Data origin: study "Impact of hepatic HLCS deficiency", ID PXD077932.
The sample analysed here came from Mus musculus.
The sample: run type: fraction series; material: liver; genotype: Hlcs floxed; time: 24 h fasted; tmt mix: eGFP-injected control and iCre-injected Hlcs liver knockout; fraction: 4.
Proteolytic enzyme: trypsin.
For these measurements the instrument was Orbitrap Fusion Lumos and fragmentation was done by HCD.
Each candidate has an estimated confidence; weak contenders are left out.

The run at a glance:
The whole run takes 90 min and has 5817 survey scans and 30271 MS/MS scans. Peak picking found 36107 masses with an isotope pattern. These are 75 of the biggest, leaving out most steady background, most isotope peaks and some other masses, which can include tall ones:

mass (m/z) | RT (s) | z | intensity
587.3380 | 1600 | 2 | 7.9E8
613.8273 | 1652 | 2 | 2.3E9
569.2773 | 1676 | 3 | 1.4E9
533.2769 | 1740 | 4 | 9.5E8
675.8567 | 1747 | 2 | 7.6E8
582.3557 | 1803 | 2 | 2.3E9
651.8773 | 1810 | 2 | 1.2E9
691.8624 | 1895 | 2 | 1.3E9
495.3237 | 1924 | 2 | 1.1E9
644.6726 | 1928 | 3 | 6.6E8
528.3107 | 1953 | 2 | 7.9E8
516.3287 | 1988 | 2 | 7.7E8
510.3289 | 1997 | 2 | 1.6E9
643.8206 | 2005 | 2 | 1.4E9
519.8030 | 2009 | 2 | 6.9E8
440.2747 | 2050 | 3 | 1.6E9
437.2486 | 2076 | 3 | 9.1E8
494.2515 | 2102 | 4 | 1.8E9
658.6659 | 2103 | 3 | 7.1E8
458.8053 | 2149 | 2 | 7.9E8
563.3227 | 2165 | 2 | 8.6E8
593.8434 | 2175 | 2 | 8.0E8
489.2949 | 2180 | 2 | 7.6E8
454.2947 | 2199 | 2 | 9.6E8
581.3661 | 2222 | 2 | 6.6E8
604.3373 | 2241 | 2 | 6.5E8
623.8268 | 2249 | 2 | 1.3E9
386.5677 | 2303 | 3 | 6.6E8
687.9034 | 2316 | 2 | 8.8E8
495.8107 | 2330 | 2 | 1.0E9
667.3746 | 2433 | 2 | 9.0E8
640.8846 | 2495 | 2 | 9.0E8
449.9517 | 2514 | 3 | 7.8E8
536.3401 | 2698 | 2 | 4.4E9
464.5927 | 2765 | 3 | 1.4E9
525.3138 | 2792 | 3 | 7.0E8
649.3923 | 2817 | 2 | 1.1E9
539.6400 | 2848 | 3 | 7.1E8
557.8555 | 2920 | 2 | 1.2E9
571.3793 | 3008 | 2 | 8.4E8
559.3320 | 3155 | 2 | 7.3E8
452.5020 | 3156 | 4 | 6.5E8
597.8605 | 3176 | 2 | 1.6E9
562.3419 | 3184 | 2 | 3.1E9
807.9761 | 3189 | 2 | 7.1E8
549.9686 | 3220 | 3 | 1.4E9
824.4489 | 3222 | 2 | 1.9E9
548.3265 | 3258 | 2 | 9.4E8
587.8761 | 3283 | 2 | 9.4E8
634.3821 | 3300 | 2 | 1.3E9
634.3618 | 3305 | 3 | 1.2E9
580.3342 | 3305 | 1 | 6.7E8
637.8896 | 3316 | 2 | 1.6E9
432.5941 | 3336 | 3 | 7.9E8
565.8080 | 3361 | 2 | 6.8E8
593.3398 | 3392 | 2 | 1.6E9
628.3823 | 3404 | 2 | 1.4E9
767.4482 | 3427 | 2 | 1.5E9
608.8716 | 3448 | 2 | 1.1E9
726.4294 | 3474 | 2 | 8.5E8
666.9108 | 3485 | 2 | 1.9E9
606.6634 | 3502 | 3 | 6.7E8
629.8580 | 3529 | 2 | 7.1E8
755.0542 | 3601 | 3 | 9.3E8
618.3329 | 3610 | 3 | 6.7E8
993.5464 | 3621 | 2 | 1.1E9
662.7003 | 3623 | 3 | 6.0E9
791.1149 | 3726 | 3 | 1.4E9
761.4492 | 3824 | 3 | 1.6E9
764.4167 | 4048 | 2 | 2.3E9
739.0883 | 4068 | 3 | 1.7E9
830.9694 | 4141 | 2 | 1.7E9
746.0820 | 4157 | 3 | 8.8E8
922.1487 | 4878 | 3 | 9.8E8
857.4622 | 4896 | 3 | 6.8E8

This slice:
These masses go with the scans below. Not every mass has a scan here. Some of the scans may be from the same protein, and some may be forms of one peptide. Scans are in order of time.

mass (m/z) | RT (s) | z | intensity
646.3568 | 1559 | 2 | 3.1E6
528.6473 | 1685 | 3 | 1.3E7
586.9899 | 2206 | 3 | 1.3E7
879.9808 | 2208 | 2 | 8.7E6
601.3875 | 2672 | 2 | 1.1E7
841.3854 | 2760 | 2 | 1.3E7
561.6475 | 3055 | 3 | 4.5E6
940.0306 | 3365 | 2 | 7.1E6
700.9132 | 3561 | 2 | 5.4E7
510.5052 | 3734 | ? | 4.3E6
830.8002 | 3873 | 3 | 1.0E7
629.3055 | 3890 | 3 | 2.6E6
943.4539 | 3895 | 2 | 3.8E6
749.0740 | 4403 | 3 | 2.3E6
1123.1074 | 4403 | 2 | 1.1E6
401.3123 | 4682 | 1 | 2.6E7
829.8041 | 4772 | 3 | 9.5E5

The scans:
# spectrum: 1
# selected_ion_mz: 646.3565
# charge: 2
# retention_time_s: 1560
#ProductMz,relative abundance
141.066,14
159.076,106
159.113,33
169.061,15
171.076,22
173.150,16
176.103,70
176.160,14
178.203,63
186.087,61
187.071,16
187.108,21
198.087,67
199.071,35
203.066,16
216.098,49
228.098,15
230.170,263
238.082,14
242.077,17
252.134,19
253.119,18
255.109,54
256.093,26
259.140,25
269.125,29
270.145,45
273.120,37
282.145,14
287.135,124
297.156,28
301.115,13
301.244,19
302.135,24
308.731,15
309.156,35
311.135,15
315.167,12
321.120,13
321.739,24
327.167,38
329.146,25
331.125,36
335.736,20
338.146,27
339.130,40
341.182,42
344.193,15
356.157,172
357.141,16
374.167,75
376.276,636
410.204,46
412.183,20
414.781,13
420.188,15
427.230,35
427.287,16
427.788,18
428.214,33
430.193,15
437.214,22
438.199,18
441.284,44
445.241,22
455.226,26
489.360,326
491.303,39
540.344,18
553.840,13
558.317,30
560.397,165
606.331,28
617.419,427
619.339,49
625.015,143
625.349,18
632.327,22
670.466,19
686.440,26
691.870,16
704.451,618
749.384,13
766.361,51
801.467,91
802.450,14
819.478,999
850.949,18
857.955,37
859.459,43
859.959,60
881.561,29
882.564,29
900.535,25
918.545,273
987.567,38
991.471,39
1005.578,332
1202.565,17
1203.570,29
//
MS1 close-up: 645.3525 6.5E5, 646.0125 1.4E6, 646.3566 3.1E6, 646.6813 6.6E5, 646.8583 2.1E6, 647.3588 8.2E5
ID: TGQSVDSGAIK[+229.1629] 0.99
Protein: Golgi-associated PDZ and coiled-coil motif-containing protein (Gopc, Q8BH60)
Peaks accounted for:
- 141.066: b2-H2O
- 159.076: b2
- 159.113: internal SV-CO
- 186.087: internal GQ
- 187.108: internal SV
- 198.087: internal QS-H2O
- 203.066: internal DS
- 216.098: internal QS
- 230.170: tag ion
- 255.109: internal GQS-H2O
- 259.140: a3
- 269.125: b3-H2O
- 273.120: internal GQS
- 287.135: b3
- 297.156: internal QSV-H2O
- 302.135: internal SVD
- 315.167: internal QSV
- 331.125: internal DSGA
- 356.157: b4-H2O
- 357.141: b4-NH3
- 374.167: b4
- 376.276: y1
- 430.193: internal QSVD
- 455.226: b5-H2O
- 489.360: y2
- 558.317: y9-H2O++
- 560.397: y3
- 617.419: y4
- 686.440: y5-H2O
- 704.451: y5
- 801.467: y6-H2O
- 802.450: y6-NH3
- 819.478: y6
- 900.535: y7-H2O
- 918.545: y7
- 987.567: y8-H2O
- 1005.578: y8

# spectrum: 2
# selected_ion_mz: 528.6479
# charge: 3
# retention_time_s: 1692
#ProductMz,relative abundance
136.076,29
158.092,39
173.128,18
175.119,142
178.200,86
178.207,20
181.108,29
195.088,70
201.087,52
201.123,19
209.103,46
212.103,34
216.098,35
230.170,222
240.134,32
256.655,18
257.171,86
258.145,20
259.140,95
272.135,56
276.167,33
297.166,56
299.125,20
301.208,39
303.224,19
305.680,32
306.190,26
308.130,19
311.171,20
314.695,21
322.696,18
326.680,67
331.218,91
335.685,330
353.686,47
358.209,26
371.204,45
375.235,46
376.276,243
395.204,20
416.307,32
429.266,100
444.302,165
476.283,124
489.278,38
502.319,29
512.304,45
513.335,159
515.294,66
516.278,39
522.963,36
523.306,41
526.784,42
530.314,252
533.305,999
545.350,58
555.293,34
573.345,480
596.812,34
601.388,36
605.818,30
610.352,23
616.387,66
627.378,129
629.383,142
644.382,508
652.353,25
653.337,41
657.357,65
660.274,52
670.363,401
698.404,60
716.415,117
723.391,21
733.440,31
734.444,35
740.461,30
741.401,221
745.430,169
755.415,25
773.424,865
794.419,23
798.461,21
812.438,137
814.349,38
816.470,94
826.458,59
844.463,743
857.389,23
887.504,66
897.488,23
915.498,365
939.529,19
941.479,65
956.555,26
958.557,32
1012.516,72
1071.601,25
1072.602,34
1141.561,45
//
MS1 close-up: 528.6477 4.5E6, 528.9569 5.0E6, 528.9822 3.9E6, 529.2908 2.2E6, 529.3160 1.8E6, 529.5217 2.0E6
ID: [+229.1629]-AQTVSQINHK[+229.1629] 0.99
Protein: Golgi-associated PDZ and coiled-coil motif-containing protein (Gopc, Q8BH60)
Peaks accounted for:
- 230.170: tag ion
- 257.171: y2++
- 301.208: b1
- 305.680: y3-NH3++
- 376.276: y1
- 429.266: b2
- 502.319: a3
- 512.304: b3-H2O
- 513.335: y2
- 530.314: b3
- 601.388: a4
- 610.352: y3-NH3
- 627.378: y3
- 629.383: b4
- 698.404: b5-H2O
- 716.415: b5
- 740.461: y4
- 826.458: b6-H2O
- 1071.601: b8
Apparently also in the isolation window: [+229.1629]-TIEAEAAHGTVTR (3+, m/z 528.96): y1 175.119, y2 276.167, y3 375.235, b2 444.302, y4 476.283, y5 533.305, b3 573.345, b4 644.382, y6 670.363, y7 741.401, b5 773.424, y8 812.438, b6 844.463, b7 915.498, y9 941.479, y10 1012.516, y11 1141.561

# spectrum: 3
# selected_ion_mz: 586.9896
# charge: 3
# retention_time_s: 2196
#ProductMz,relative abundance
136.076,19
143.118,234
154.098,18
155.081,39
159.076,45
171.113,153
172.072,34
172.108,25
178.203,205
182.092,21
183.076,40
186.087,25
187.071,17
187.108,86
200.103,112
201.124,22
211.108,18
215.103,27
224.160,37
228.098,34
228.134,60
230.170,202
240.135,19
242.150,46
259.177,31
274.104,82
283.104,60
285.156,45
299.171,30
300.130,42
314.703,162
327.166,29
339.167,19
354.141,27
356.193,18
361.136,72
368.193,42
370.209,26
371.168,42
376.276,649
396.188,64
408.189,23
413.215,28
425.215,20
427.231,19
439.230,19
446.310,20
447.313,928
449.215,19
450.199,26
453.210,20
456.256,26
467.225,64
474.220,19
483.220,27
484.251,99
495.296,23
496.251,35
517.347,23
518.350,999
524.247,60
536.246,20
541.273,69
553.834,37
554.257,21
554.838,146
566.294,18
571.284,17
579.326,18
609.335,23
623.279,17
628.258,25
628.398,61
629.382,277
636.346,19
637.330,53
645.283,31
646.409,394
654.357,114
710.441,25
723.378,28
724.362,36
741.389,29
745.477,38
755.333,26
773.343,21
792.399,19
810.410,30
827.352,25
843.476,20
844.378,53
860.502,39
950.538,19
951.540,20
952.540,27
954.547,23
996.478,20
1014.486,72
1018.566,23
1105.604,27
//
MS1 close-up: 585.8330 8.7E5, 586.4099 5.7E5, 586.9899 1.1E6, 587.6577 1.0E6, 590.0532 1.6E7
ID: AVAQGNLSSADVQAAK[+229.1629] 0.99
Protein: Cytochrome b-c1 complex subunit 2, mitochondrial (Uqcrc2, Q9DB77)
Peaks accounted for:
- 143.118: a2
- 159.076: internal SA
- 171.113: b2
- 172.072: internal GN
- 172.108: internal AQ-CO
- 186.087: internal QG
- 187.071: internal AD
- 187.108: internal DV-CO
- 200.103: internal AQ
- 201.124: internal LS
- 215.103: internal DV
- 224.160: y2++
- 228.134: internal NL
- 230.170: tag ion
- 242.150: b3
- 274.104: internal SAD
- 285.156: internal GNL
- 299.171: internal VAQ
- 300.130: internal QGN
- 356.193: internal VAQG
- 361.136: internal SSAD
- 370.209: b4
- 371.168: internal AQGN
- 376.276: y1
- 413.215: internal QGNL
- 427.231: b5
- 447.313: y2
- 518.350: y3
- 524.247: b6-NH3
- 541.273: b6
- 628.398: y4-H2O
- 629.382: y4-NH3
- 636.346: b7-H2O
- 637.330: b7-NH3
- 646.409: y4
- 654.357: b7
- 723.378: b8-H2O
- 724.362: b8-NH3
- 741.389: b8
- 745.477: y5
- 810.410: b9-H2O
- 843.476: y6-NH3
- 860.502: y6
- 996.478: b11-H2O
- 1014.486: b11
- 1018.566: y8
- 1105.604: y9

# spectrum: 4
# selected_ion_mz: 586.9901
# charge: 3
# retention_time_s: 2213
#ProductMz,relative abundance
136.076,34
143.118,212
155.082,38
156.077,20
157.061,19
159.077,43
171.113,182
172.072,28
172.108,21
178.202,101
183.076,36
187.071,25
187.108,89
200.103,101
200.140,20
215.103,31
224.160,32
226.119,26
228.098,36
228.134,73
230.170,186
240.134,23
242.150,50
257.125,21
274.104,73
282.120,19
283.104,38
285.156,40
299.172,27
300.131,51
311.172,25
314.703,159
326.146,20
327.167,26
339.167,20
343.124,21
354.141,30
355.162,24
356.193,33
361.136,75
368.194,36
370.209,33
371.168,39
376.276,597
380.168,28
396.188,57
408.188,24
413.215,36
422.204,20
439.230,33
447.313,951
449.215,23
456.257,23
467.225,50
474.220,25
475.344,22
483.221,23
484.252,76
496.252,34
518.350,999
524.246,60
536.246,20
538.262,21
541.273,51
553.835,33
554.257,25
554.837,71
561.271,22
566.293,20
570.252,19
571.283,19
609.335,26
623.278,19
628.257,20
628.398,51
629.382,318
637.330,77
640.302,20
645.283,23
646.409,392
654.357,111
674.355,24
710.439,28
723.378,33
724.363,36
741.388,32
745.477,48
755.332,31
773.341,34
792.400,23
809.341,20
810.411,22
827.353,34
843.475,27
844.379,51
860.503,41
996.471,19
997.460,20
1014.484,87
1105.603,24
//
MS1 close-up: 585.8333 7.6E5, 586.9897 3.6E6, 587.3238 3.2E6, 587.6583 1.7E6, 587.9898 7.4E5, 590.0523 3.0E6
The same precursor as scan 3 and at about the same time. Recurring here: that scan's y1, y2, y2++, y3, y4, y5, y6 and y9.
ID: AVAQGNLSSADVQAAK[+229.1629] 0.98
Protein: Cytochrome b-c1 complex subunit 2, mitochondrial (Uqcrc2, Q9DB77)
Peaks accounted for:
- 143.118: a2
- 159.077: internal SA
- 171.113: b2
- 172.072: internal GN
- 172.108: internal AQ-CO
- 187.071: internal AD
- 187.108: internal DV-CO
- 200.103: internal AQ
- 200.140: internal NL-CO
- 215.103: internal DV
- 224.160: y2++
- 228.134: internal NL
- 230.170: tag ion
- 242.150: b3
- 257.125: internal AQG
- 274.104: internal SAD
- 285.156: internal GNL
- 299.172: internal VAQ
- 300.131: internal QGN
- 356.193: internal VAQG
- 361.136: internal SSAD
- 370.209: b4
- 371.168: internal AQGN
- 376.276: y1
- 413.215: internal QGNL
- 447.313: y2
- 518.350: y3
- 524.246: b6-NH3
- 541.273: b6
- 628.398: y4-H2O
- 629.382: y4-NH3
- 637.330: b7-NH3
- 646.409: y4
- 654.357: b7
- 723.378: b8-H2O
- 724.363: b8-NH3
- 741.388: b8
- 745.477: y5
- 810.411: b9-H2O
- 843.475: y6-NH3
- 860.503: y6
- 996.471: b11-H2O
- 997.460: b11-NH3
- 1014.484: b11
- 1105.603: y9

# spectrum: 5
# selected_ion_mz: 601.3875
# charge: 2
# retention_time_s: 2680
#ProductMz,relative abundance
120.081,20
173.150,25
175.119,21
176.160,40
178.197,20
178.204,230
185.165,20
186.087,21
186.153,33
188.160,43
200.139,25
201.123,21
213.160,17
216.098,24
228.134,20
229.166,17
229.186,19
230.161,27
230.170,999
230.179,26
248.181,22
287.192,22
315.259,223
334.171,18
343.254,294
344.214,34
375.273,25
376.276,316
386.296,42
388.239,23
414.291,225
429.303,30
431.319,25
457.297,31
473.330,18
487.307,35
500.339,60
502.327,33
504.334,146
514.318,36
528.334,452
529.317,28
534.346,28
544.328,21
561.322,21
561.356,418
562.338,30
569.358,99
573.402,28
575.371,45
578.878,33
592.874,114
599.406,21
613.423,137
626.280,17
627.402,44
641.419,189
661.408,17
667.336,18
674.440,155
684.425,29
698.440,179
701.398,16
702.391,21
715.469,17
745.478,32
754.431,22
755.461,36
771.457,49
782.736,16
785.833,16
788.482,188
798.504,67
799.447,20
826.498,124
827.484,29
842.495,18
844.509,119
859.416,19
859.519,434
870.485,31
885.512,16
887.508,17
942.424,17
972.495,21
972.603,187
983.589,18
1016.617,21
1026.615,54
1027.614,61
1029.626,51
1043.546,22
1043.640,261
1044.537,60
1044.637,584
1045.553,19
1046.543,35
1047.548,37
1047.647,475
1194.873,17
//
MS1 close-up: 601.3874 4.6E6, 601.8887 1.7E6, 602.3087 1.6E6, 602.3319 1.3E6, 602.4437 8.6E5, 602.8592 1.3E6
ID: [+229.1629]-GGLGLAGAK[+229.1629] 0.90
Protein: Cytochrome b-c1 complex subunit 2, mitochondrial (Uqcrc2, Q9DB77)
Peaks accounted for:
- 230.170: tag ion
- 287.192: b1
- 344.214: b2
- 376.276: y1
- 429.303: a3
- 457.297: b3
- 487.307: y3-NH3
- 504.334: y3
- 514.318: b4
- 575.371: y4
- 592.874: precursor-NH3++
- 599.406: a5
- 627.402: b5
- 698.440: b6
- 745.478: y6
- 755.461: b7
- 798.504: a8
- 826.498: b8

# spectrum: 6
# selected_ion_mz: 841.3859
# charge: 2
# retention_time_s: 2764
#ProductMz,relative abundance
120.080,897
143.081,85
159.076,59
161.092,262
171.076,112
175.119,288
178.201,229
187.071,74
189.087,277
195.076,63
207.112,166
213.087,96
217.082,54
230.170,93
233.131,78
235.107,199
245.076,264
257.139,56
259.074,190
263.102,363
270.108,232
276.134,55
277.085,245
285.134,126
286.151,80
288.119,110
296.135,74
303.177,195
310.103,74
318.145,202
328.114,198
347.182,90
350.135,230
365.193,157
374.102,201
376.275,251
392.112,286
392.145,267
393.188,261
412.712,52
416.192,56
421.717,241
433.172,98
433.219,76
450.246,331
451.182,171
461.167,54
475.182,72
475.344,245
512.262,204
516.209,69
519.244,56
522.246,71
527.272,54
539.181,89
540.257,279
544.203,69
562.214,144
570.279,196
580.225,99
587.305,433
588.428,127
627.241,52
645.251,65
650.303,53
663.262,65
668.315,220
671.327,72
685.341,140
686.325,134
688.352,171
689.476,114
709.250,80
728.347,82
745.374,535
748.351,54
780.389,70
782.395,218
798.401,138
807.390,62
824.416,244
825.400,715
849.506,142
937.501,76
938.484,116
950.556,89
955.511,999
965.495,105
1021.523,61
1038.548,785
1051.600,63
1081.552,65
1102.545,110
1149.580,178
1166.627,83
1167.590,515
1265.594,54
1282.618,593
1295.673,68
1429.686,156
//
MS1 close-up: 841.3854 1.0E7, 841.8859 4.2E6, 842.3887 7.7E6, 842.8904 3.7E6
ID: not identified

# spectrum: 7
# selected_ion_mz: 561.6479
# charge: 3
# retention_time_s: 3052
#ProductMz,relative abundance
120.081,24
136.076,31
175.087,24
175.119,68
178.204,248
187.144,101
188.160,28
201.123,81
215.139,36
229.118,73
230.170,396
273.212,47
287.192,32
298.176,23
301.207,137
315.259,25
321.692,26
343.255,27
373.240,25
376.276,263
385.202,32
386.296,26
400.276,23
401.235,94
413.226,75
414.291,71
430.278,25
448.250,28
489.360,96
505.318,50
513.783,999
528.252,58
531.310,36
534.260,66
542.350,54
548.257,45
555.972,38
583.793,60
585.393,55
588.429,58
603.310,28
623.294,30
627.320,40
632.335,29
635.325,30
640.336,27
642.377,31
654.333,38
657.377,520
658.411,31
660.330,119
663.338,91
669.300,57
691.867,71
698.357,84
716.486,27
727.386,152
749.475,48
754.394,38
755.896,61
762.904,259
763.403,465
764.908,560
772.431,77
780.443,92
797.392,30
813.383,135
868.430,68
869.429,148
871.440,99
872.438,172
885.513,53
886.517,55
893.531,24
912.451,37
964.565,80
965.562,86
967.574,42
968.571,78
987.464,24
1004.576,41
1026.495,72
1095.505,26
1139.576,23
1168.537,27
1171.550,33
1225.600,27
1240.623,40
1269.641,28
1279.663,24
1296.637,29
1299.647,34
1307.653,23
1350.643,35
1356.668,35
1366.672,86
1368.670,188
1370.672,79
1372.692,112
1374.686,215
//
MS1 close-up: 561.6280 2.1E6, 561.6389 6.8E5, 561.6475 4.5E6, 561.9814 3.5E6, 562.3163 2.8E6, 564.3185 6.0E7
ID: [+229.1629]-AIQDAGC[+57.0215]QVLK[+229.1629] plus a sodium ion in place of a proton (+21.982 Da), site not determined 0.40
Protein: Indolethylamine N-methyltransferase (Inmt, P40936), if the peptide is right
Peaks accounted for:
- 230.170: tag ion
- 273.212: a1
- 301.207: b1
- 376.276: y1
- 386.296: a2
- 414.291: b2
- 489.360: y2
- 542.350: b3
- 555.972: precursor-NH3+++
- 588.429: y3
- 635.325: y9++
- 691.867: y10++
- 716.486: y4
- 1004.576: y7
- 1095.505: b8
- 1269.641: y9
- 1279.663: a10
- 1307.653: b10

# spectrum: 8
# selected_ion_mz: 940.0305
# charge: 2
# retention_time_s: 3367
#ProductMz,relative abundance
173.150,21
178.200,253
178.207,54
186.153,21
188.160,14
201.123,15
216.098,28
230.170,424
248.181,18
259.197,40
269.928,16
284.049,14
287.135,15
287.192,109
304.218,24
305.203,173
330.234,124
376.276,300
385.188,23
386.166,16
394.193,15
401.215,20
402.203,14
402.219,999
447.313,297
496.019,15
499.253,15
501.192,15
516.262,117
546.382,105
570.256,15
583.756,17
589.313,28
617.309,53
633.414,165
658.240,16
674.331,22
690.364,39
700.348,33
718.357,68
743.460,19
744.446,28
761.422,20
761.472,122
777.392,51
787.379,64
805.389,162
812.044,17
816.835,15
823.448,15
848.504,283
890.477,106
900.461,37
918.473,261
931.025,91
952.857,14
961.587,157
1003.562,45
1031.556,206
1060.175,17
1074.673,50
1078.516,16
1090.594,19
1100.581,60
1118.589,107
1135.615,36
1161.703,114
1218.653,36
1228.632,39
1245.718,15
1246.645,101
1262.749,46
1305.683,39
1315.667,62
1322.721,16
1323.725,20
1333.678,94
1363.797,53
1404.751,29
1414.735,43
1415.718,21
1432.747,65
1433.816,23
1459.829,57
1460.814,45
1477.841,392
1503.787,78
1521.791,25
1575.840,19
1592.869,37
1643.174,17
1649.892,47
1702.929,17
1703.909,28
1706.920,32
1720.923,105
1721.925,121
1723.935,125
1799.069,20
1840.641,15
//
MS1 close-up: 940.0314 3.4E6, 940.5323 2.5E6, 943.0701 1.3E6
ID: [+229.1629]-GN[+0.9840]NTTSLLSQSVAK[+229.1629] 0.99
Protein: Cytochrome b-c1 complex subunit 2, mitochondrial (Uqcrc2, Q9DB77)
Peaks accounted for:
- 201.123: internal SL
- 216.098: internal NT
- 230.170: tag ion
- 259.197: a1
- 287.192: b1
- 376.276: y1
- 385.188: b2-NH3
- 402.219: b2
- 447.313: y2
- 516.262: b3
- 546.382: y3
- 589.313: a4
- 617.309: b4
- 633.414: y4
- 690.364: a5
- 700.348: b5-H2O
- 718.357: b5
- 743.460: y5-H2O
- 744.446: y5-NH3
- 761.472: y5
- 777.392: a6
- 787.379: b6-H2O
- 805.389: b6
- 848.504: y6
- 890.477: a7
- 900.461: b7-H2O
- 918.473: b7
- 931.025: precursor-H2O++
- 961.587: y7
- 1003.562: a8
- 1031.556: b8
- 1074.673: y8
- 1090.594: a9
- 1100.581: b9-H2O
- 1118.589: b9
- 1161.703: y9
- 1218.653: a10
- 1228.632: b10-H2O
- 1245.718: y10-NH3
- 1246.645: b10
- 1262.749: y10
- 1305.683: a11
- 1315.667: b11-H2O
- 1333.678: b11
- 1363.797: y11
- 1404.751: a12
- 1414.735: b12-H2O
- 1415.718: b12-NH3
- 1432.747: b12
- 1459.829: y12-H2O
- 1460.814: y12-NH3
- 1477.841: y12
- 1503.787: b13
- 1575.840: y13-NH3
- 1592.869: y13

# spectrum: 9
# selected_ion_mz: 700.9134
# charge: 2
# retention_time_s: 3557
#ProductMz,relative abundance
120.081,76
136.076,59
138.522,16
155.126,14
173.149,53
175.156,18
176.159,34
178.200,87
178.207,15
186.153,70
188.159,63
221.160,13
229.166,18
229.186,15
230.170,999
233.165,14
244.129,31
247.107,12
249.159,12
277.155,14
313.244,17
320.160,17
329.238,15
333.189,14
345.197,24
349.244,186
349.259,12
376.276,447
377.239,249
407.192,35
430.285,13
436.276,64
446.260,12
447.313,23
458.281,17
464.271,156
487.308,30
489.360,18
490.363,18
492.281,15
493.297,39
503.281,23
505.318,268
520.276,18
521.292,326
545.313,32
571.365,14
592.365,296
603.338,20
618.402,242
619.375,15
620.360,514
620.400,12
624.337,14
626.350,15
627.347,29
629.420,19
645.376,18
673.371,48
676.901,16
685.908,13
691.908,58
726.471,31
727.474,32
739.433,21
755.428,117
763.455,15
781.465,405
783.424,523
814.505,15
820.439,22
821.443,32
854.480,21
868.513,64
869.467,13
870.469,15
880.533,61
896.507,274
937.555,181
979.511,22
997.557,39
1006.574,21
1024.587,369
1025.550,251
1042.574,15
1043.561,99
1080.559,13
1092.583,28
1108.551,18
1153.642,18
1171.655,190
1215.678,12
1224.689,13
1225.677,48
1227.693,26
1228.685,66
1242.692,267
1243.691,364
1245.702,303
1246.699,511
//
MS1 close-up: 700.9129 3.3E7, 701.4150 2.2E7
ID: [+229.1629]-FSGVYLEK[+229.1629] 0.99
Protein: Indolethylamine N-methyltransferase (Inmt, P40936)
Peaks accounted for:
- 120.081: immonium F
- 136.076: immonium Y
- 230.170: tag ion
- 244.129: internal SGV
- 249.159: internal YL-CO
- 277.155: internal YL
- 320.160: internal GVY
- 349.244: a1
- 376.276: y1
- 377.239: b1
- 407.192: internal SGVY
- 436.276: a2
- 446.260: b2-H2O
- 464.271: b2
- 487.308: y2-H2O
- 493.297: a3
- 503.281: b3-H2O
- 505.318: y2
- 521.292: b3
- 592.365: a4
- 618.402: y3
- 620.360: b4
- 691.908: precursor-H2O++
- 755.428: a5
- 763.455: y4-H2O
- 781.465: y4
- 783.424: b5
- 868.513: a6
- 880.533: y5
- 896.507: b6
- 937.555: y6
- 997.557: a7
- 1006.574: y7-H2O
- 1024.587: y7
- 1025.550: b7

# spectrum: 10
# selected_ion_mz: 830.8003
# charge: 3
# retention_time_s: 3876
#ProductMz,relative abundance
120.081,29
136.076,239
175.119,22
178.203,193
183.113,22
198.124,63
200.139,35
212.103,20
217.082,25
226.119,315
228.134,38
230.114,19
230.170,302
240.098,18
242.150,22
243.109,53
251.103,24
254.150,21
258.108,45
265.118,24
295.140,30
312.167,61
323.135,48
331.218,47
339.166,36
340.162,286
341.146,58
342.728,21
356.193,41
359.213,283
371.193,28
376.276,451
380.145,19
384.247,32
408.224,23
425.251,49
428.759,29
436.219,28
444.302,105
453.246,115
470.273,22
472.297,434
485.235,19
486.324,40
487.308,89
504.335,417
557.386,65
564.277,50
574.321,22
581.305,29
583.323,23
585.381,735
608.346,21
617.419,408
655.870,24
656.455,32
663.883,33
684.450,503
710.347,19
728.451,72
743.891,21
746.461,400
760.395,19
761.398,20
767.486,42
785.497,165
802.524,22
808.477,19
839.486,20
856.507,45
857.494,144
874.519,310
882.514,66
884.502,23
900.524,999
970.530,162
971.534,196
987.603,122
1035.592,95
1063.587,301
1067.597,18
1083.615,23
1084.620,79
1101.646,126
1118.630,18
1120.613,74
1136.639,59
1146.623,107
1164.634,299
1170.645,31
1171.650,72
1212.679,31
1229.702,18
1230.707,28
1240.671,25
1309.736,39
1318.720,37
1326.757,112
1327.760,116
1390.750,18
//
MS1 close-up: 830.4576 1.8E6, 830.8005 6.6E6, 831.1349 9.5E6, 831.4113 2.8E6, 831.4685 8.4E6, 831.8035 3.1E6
ID: [+229.1629]-EIIVTDYTPQNLQELQK[+229.1629] 0.99
Protein: Indolethylamine N-methyltransferase (Inmt, P40936)
Peaks accounted for:
- 136.076: immonium Y
- 198.124: internal PQ-CO
- 200.139: internal NL-CO
- 217.082: internal TD
- 226.119: internal PQ
- 228.134: internal NL
- 230.114: internal QE-CO
- 230.170: tag ion
- 240.098: internal QE-H2O
- 242.150: internal LQ
- 243.109: internal QN
- 258.108: internal QE
- 265.118: internal YT
- 331.218: a1
- 340.162: internal PQN
- 356.193: internal QNL
- 359.213: b1
- 371.193: internal LQE
- 376.276: y1
- 380.145: internal TDY
- 428.759: y5-H2O++
- 444.302: a2
- 453.246: internal PQNL
- 472.297: b2
- 485.235: internal NLQE
- 486.324: y2-H2O
- 487.308: y2-NH3
- 504.335: y2
- 557.386: a3
- 581.305: internal PQNLQ
- 585.381: b3
- 617.419: y3
- 656.455: a4
- 663.883: y9++
- 684.450: b4
- 710.347: internal PQNLQE
- 728.451: y4-H2O
- 746.461: y4
- 767.486: b5-H2O
- 785.497: b5
- 856.507: y5-H2O
- 857.494: y5-NH3
- 874.519: y5
- 882.514: b6-H2O
- 900.524: b6
- 987.603: y6
- 1035.592: a7
- 1063.587: b7
- 1084.620: y7-NH3
- 1101.646: y7
- 1136.639: a8
- 1146.623: b8-H2O
- 1164.634: b8
- 1212.679: y8-NH3
- 1229.702: y8
- 1309.736: y9-NH3
- 1326.757: y9
- 1327.760: y9 iso1

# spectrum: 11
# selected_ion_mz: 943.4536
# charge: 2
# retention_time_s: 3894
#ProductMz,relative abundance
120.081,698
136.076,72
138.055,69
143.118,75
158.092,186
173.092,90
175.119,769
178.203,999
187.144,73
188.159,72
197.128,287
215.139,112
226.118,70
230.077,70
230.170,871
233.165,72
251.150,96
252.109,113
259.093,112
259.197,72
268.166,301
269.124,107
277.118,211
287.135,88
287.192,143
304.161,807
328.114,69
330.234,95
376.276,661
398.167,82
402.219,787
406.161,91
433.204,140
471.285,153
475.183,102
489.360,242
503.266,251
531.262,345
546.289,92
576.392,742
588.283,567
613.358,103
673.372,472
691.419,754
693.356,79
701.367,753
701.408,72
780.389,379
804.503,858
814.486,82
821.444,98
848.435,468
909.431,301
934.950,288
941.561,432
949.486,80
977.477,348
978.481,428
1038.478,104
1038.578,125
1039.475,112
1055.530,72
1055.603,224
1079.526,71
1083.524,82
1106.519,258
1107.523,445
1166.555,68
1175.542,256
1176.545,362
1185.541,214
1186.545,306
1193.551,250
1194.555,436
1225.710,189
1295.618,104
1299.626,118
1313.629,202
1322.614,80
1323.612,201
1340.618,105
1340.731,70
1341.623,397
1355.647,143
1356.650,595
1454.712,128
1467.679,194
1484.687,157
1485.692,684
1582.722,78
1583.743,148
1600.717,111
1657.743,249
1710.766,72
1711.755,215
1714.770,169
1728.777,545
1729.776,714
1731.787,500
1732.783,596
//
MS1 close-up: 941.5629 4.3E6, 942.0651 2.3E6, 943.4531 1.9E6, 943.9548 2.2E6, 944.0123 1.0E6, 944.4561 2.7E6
ID: [+229.1629]-GDEGIFEESFIEER 0.99
Protein: Sorting nexin-12 (Snx12, O70493)
Peaks accounted for:
- 120.081: immonium F
- 158.092: y1-NH3
- 175.119: y1
- 230.170: tag ion
- 259.197: a1
- 287.135: y2-NH3
- 287.192: b1
- 304.161: y2
- 402.219: b2
- 406.161: internal FEE
- 433.204: y3
- 503.266: a3
- 531.262: b3
- 546.289: y4
- 588.283: b4
- 673.372: a5
- 693.356: y5
- 701.367: b5
- 780.389: y6
- 848.435: b6
- 909.431: y7
- 949.486: a7
- 977.477: b7
- 978.481: b7 iso1
- 1038.478: y8
- 1039.475: y8 iso1
- 1106.519: b8
- 1175.542: b9-H2O
- 1176.545: b9-H2O iso1
- 1185.541: y9
- 1186.545: y9 iso1
- 1193.551: b9
- 1322.614: b10-H2O
- 1340.618: b10
- 1355.647: y11
- 1484.687: y12

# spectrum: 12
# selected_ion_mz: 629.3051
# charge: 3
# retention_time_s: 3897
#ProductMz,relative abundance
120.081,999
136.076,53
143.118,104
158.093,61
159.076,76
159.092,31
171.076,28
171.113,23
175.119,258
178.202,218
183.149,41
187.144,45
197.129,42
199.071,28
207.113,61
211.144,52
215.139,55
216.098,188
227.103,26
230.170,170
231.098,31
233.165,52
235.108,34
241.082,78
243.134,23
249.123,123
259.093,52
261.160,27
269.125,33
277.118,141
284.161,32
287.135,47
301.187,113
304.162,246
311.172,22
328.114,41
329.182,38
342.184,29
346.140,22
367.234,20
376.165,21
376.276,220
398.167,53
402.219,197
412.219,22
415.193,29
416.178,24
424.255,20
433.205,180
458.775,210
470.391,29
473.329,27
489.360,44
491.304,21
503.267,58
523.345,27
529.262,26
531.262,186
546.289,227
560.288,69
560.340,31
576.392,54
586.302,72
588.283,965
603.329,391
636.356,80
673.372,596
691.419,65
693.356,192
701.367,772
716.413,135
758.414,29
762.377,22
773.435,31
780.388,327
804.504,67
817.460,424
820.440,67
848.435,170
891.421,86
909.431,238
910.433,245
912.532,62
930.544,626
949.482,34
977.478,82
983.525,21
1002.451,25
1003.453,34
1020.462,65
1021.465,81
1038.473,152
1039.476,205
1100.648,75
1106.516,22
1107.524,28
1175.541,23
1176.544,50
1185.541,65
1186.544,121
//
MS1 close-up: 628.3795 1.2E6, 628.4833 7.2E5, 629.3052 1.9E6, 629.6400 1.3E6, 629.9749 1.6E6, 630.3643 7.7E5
The same neutral mass as scan 11, in a different charge state and at about the same time. The peaks in common include scan 11's y2, y3, y4, y5, y6, y7, y8 and y9.
ID: [+229.1629]-GDEGIFEESFIEER 0.99
Protein: Sorting nexin-12 (Snx12, O70493)
Peaks accounted for:
- 120.081: immonium F
- 143.118: internal GI-CO
- 158.093: y1-NH3
- 171.113: internal GI
- 175.119: y1
- 207.113: internal SF-CO
- 215.139: internal IE-CO
- 230.170: tag ion
- 231.098: internal EE-CO
- 233.165: internal IF-CO
- 235.108: internal SF
- 241.082: internal EE-H2O
- 243.134: internal IE
- 249.123: internal FE-CO
- 259.093: internal EE
- 261.160: internal IF
- 277.118: internal FE
- 287.135: y2-NH3
- 304.162: y2
- 402.219: b2
- 415.193: y3-H2O
- 416.178: y3-NH3
- 433.205: y3
- 503.267: a3
- 529.262: y4-NH3
- 531.262: b3
- 546.289: y4
- 560.288: a4
- 588.283: b4
- 673.372: a5
- 693.356: y5
- 701.367: b5
- 762.377: y6-H2O
- 780.388: y6
- 820.440: a6
- 848.435: b6
- 891.421: y7-H2O
- 909.431: y7
- 910.433: y7 iso1
- 949.482: a7
- 977.478: b7
- 1020.462: y8-H2O
- 1021.465: y8-H2O iso1
- 1038.473: y8
- 1106.516: b8
- 1107.524: b8 iso1
- 1175.541: b9-H2O
- 1185.541: y9

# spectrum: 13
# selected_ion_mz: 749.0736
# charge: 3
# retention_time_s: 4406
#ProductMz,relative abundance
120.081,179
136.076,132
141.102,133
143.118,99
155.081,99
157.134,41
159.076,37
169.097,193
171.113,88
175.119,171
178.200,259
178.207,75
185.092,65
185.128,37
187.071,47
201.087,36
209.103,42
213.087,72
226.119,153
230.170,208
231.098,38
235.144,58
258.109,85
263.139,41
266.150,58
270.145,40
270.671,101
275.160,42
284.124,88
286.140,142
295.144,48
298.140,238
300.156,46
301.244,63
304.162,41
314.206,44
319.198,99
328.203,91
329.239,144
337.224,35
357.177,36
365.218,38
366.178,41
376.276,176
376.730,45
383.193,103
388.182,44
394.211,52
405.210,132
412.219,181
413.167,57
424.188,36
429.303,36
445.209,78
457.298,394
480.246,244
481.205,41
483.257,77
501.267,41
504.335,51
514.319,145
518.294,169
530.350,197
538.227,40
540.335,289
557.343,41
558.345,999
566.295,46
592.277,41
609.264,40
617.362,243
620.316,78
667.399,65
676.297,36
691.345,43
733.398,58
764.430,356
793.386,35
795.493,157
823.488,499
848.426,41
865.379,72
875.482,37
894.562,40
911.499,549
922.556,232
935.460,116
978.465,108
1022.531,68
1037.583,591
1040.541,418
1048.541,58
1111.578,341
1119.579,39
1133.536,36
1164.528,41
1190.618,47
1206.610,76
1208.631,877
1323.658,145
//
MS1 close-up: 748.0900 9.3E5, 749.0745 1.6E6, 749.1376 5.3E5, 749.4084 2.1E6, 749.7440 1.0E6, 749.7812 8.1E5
ID: [+229.1629]-VQTPPAVDPAEFFVLTER 0.99
Protein: Small ribosomal subunit protein mS26 (Mrps26, Q80ZS3)
Peaks accounted for:
- 120.081: immonium F
- 141.102: internal PA-CO
- 143.118: internal AV-CO
- 169.097: internal PA
- 171.113: internal AV
- 175.119: y1
- 185.092: internal DP-CO
- 201.087: internal AE
- 213.087: internal DP
- 230.170: tag ion
- 231.098: internal TE
- 266.150: internal PPA
- 284.124: internal DPA
- 286.140: internal AVD
- 295.144: internal FF
- 298.140: internal PAE
- 301.244: a1
- 304.162: y2
- 314.206: internal VLT
- 329.239: b1
- 365.218: internal PPAV
- 383.193: internal PAVD
- 388.182: y3-NH3
- 394.211: internal FFV
- 405.210: y3
- 413.167: internal DPAE
- 424.188: internal EFF
- 429.303: a2
- 445.209: internal PAEF
- 457.298: b2
- 480.246: internal PPAVD
- 501.267: y4-NH3
- 518.294: y4
- 530.350: a3
- 540.335: b3-H2O
- 558.345: b3
- 592.277: internal PAEFF
- 617.362: y5
- 691.345: internal PAEFFV
- 764.430: y6
- 795.493: a6
- 823.488: b6
- 894.562: a7
- 911.499: y7
- 922.556: b7
- 1022.531: y8-H2O
- 1037.583: b8
- 1040.541: y8
- 1111.578: y9
- 1190.618: y10-H2O
- 1208.631: y10
- 1323.658: y11

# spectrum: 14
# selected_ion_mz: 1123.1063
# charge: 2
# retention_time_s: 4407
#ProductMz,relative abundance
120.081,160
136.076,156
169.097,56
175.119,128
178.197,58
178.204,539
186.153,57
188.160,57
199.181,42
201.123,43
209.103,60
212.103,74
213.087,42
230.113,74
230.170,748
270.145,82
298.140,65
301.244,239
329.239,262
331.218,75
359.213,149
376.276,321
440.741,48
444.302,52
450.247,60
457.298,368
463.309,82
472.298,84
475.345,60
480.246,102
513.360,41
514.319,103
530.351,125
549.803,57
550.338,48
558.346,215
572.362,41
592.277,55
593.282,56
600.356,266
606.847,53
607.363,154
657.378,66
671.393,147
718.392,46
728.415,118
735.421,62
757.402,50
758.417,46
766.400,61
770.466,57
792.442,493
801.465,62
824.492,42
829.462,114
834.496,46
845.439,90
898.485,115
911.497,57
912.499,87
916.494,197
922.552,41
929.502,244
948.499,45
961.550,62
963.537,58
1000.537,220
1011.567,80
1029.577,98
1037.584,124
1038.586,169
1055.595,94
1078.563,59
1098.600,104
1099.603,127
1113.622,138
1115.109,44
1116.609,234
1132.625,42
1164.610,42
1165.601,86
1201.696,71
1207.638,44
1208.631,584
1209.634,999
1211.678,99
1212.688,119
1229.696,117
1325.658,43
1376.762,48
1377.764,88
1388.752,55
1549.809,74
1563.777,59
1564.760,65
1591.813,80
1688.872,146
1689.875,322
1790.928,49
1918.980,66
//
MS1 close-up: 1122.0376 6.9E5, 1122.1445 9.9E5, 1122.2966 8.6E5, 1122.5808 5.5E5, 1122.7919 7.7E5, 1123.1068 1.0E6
The same neutral mass as scan 13, at another charge and at about the same time. The peaks in common include that scan's b1, b2, b3, b7, b8, y1, y7 and y10.
ID: [+229.1629]-VQTPPAVDPAEFFVLTER 0.90
Protein: Small ribosomal subunit protein mS26 (Mrps26, Q80ZS3)
Peaks accounted for:
- 120.081: immonium F
- 175.119: y1
- 230.170: tag ion
- 298.140: internal PAE
- 301.244: a1
- 329.239: b1
- 457.298: b2
- 480.246: internal PPAVD
- 530.351: a3
- 558.346: b3
- 592.277: internal PAEFF
- 735.421: b5-NH3
- 911.497: y7
- 922.552: b7
- 1037.584: b8
- 1208.631: y10

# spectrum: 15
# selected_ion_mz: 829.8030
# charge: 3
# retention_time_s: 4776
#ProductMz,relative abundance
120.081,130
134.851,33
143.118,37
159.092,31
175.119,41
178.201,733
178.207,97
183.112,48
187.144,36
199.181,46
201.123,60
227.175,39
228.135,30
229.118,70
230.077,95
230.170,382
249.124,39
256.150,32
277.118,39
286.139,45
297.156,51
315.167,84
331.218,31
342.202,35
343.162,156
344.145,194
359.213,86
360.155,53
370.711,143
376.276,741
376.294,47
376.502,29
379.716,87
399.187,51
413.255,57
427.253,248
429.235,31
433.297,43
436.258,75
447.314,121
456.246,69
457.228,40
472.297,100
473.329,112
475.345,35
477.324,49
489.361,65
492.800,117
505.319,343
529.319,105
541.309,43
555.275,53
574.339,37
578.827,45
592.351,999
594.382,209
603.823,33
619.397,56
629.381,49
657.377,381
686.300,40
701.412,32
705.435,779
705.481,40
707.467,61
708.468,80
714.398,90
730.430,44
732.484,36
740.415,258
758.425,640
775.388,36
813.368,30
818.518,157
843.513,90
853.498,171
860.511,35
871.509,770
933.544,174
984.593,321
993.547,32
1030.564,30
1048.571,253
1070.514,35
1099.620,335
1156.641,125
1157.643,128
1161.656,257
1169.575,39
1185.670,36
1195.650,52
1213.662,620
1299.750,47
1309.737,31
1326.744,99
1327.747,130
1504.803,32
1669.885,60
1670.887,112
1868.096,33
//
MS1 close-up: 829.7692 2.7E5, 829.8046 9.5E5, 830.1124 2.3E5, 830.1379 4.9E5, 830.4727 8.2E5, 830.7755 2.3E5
ID: [+229.1629]-ELGQTLIDGGILDDIISEK[+229.1629] 0.99
Protein: Utrophin (Utrn, E9Q6R7)
Peaks accounted for:
- 183.112: internal IS-H2O
- 199.181: internal LI-CO
- 201.123: internal IS
- 227.175: internal LI
- 228.135: internal GGI
- 229.118: internal ID
- 230.077: internal DGG
- 230.170: tag ion
- 286.139: internal IDG
- 331.218: a1
- 342.202: internal LID
- 343.162: internal IDGG
- 344.145: internal LDD
- 359.213: b1
- 376.276: y1
- 429.235: internal DIIS
- 457.228: internal ILDD
- 472.297: b2
- 505.319: y2
- 529.319: b3
- 574.339: y3-H2O
- 592.351: y3
- 629.381: a4
- 657.377: b4
- 705.435: y4
- 730.430: a5
- 740.415: b5-H2O
- 758.425: b5
- 818.518: y5
- 843.513: a6
- 853.498: b6-H2O
- 871.509: b6
- 933.544: y6
- 984.593: b7
- 1030.564: y7-H2O
- 1048.571: y7
- 1099.620: b8
- 1156.641: b9
- 1157.643: b9 iso1
- 1161.656: y8
- 1185.670: a10
- 1195.650: b10-H2O
- 1213.662: b10
- 1326.744: b11
- 1327.747: b11 iso1
- 1669.885: b14
- 1670.887: b14 iso1

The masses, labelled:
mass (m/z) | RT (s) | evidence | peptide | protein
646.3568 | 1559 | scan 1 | TGQSVDSGAIK[+229.1629] | Gopc
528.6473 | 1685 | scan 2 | [+229.1629]-AQTVSQINHK[+229.1629] | Gopc
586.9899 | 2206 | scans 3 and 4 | AVAQGNLSSADVQAAK[+229.1629] | Uqcrc2
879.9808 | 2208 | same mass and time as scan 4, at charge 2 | AVAQGNLSSADVQAAK[+229.1629] | Uqcrc2
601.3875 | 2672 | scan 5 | [+229.1629]-GGLGLAGAK[+229.1629] | Uqcrc2
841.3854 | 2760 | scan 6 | unknown | -
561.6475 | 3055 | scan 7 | [+229.1629]-AIQDAGC[+57.0215]QVLK[+229.1629] + a sodium ion in place of a proton (+21.982 Da) (site open) (only a guess) | Inmt, if the peptide is right
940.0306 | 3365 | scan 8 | [+229.1629]-GN[+0.9840]NTTSLLSQSVAK[+229.1629] | Uqcrc2
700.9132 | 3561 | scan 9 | [+229.1629]-FSGVYLEK[+229.1629] | Inmt
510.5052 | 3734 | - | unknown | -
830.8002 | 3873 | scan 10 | [+229.1629]-EIIVTDYTPQNLQELQK[+229.1629] | Inmt
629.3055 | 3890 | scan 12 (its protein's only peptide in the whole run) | [+229.1629]-GDEGIFEESFIEER | Snx12 (rests on one peptide)
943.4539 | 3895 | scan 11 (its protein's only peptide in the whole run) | [+229.1629]-GDEGIFEESFIEER | Snx12 (rests on one peptide)
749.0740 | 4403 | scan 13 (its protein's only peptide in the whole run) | [+229.1629]-VQTPPAVDPAEFFVLTER | Mrps26 (rests on one peptide)
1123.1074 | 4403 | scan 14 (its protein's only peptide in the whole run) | [+229.1629]-VQTPPAVDPAEFFVLTER | Mrps26 (rests on one peptide)
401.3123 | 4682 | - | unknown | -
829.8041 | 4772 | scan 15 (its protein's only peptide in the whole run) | [+229.1629]-ELGQTLIDGGILDDIISEK[+229.1629] | Utrn (rests on one peptide)

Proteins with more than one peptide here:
- Scans 1 and 2: 2 peptides of Golgi-associated PDZ and coiled-coil motif-containing protein (Gopc, Q8BH60). These scans cover residues 85-94 and 138-148 of its 463 residues.
- Scans 3, 4, 5 and 8: 3 peptides of Cytochrome b-c1 complex subunit 2, mitochondrial (Uqcrc2, Q9DB77). These scans cover residues 242-250, 302-315 and 360-375 of its 453 residues.
- Scans 9 and 10: 2 peptides of Indolethylamine N-methyltransferase (Inmt, P40936). These scans cover residues 81-97 and 212-219 of its 264 residues. Scan 7 may belong here too.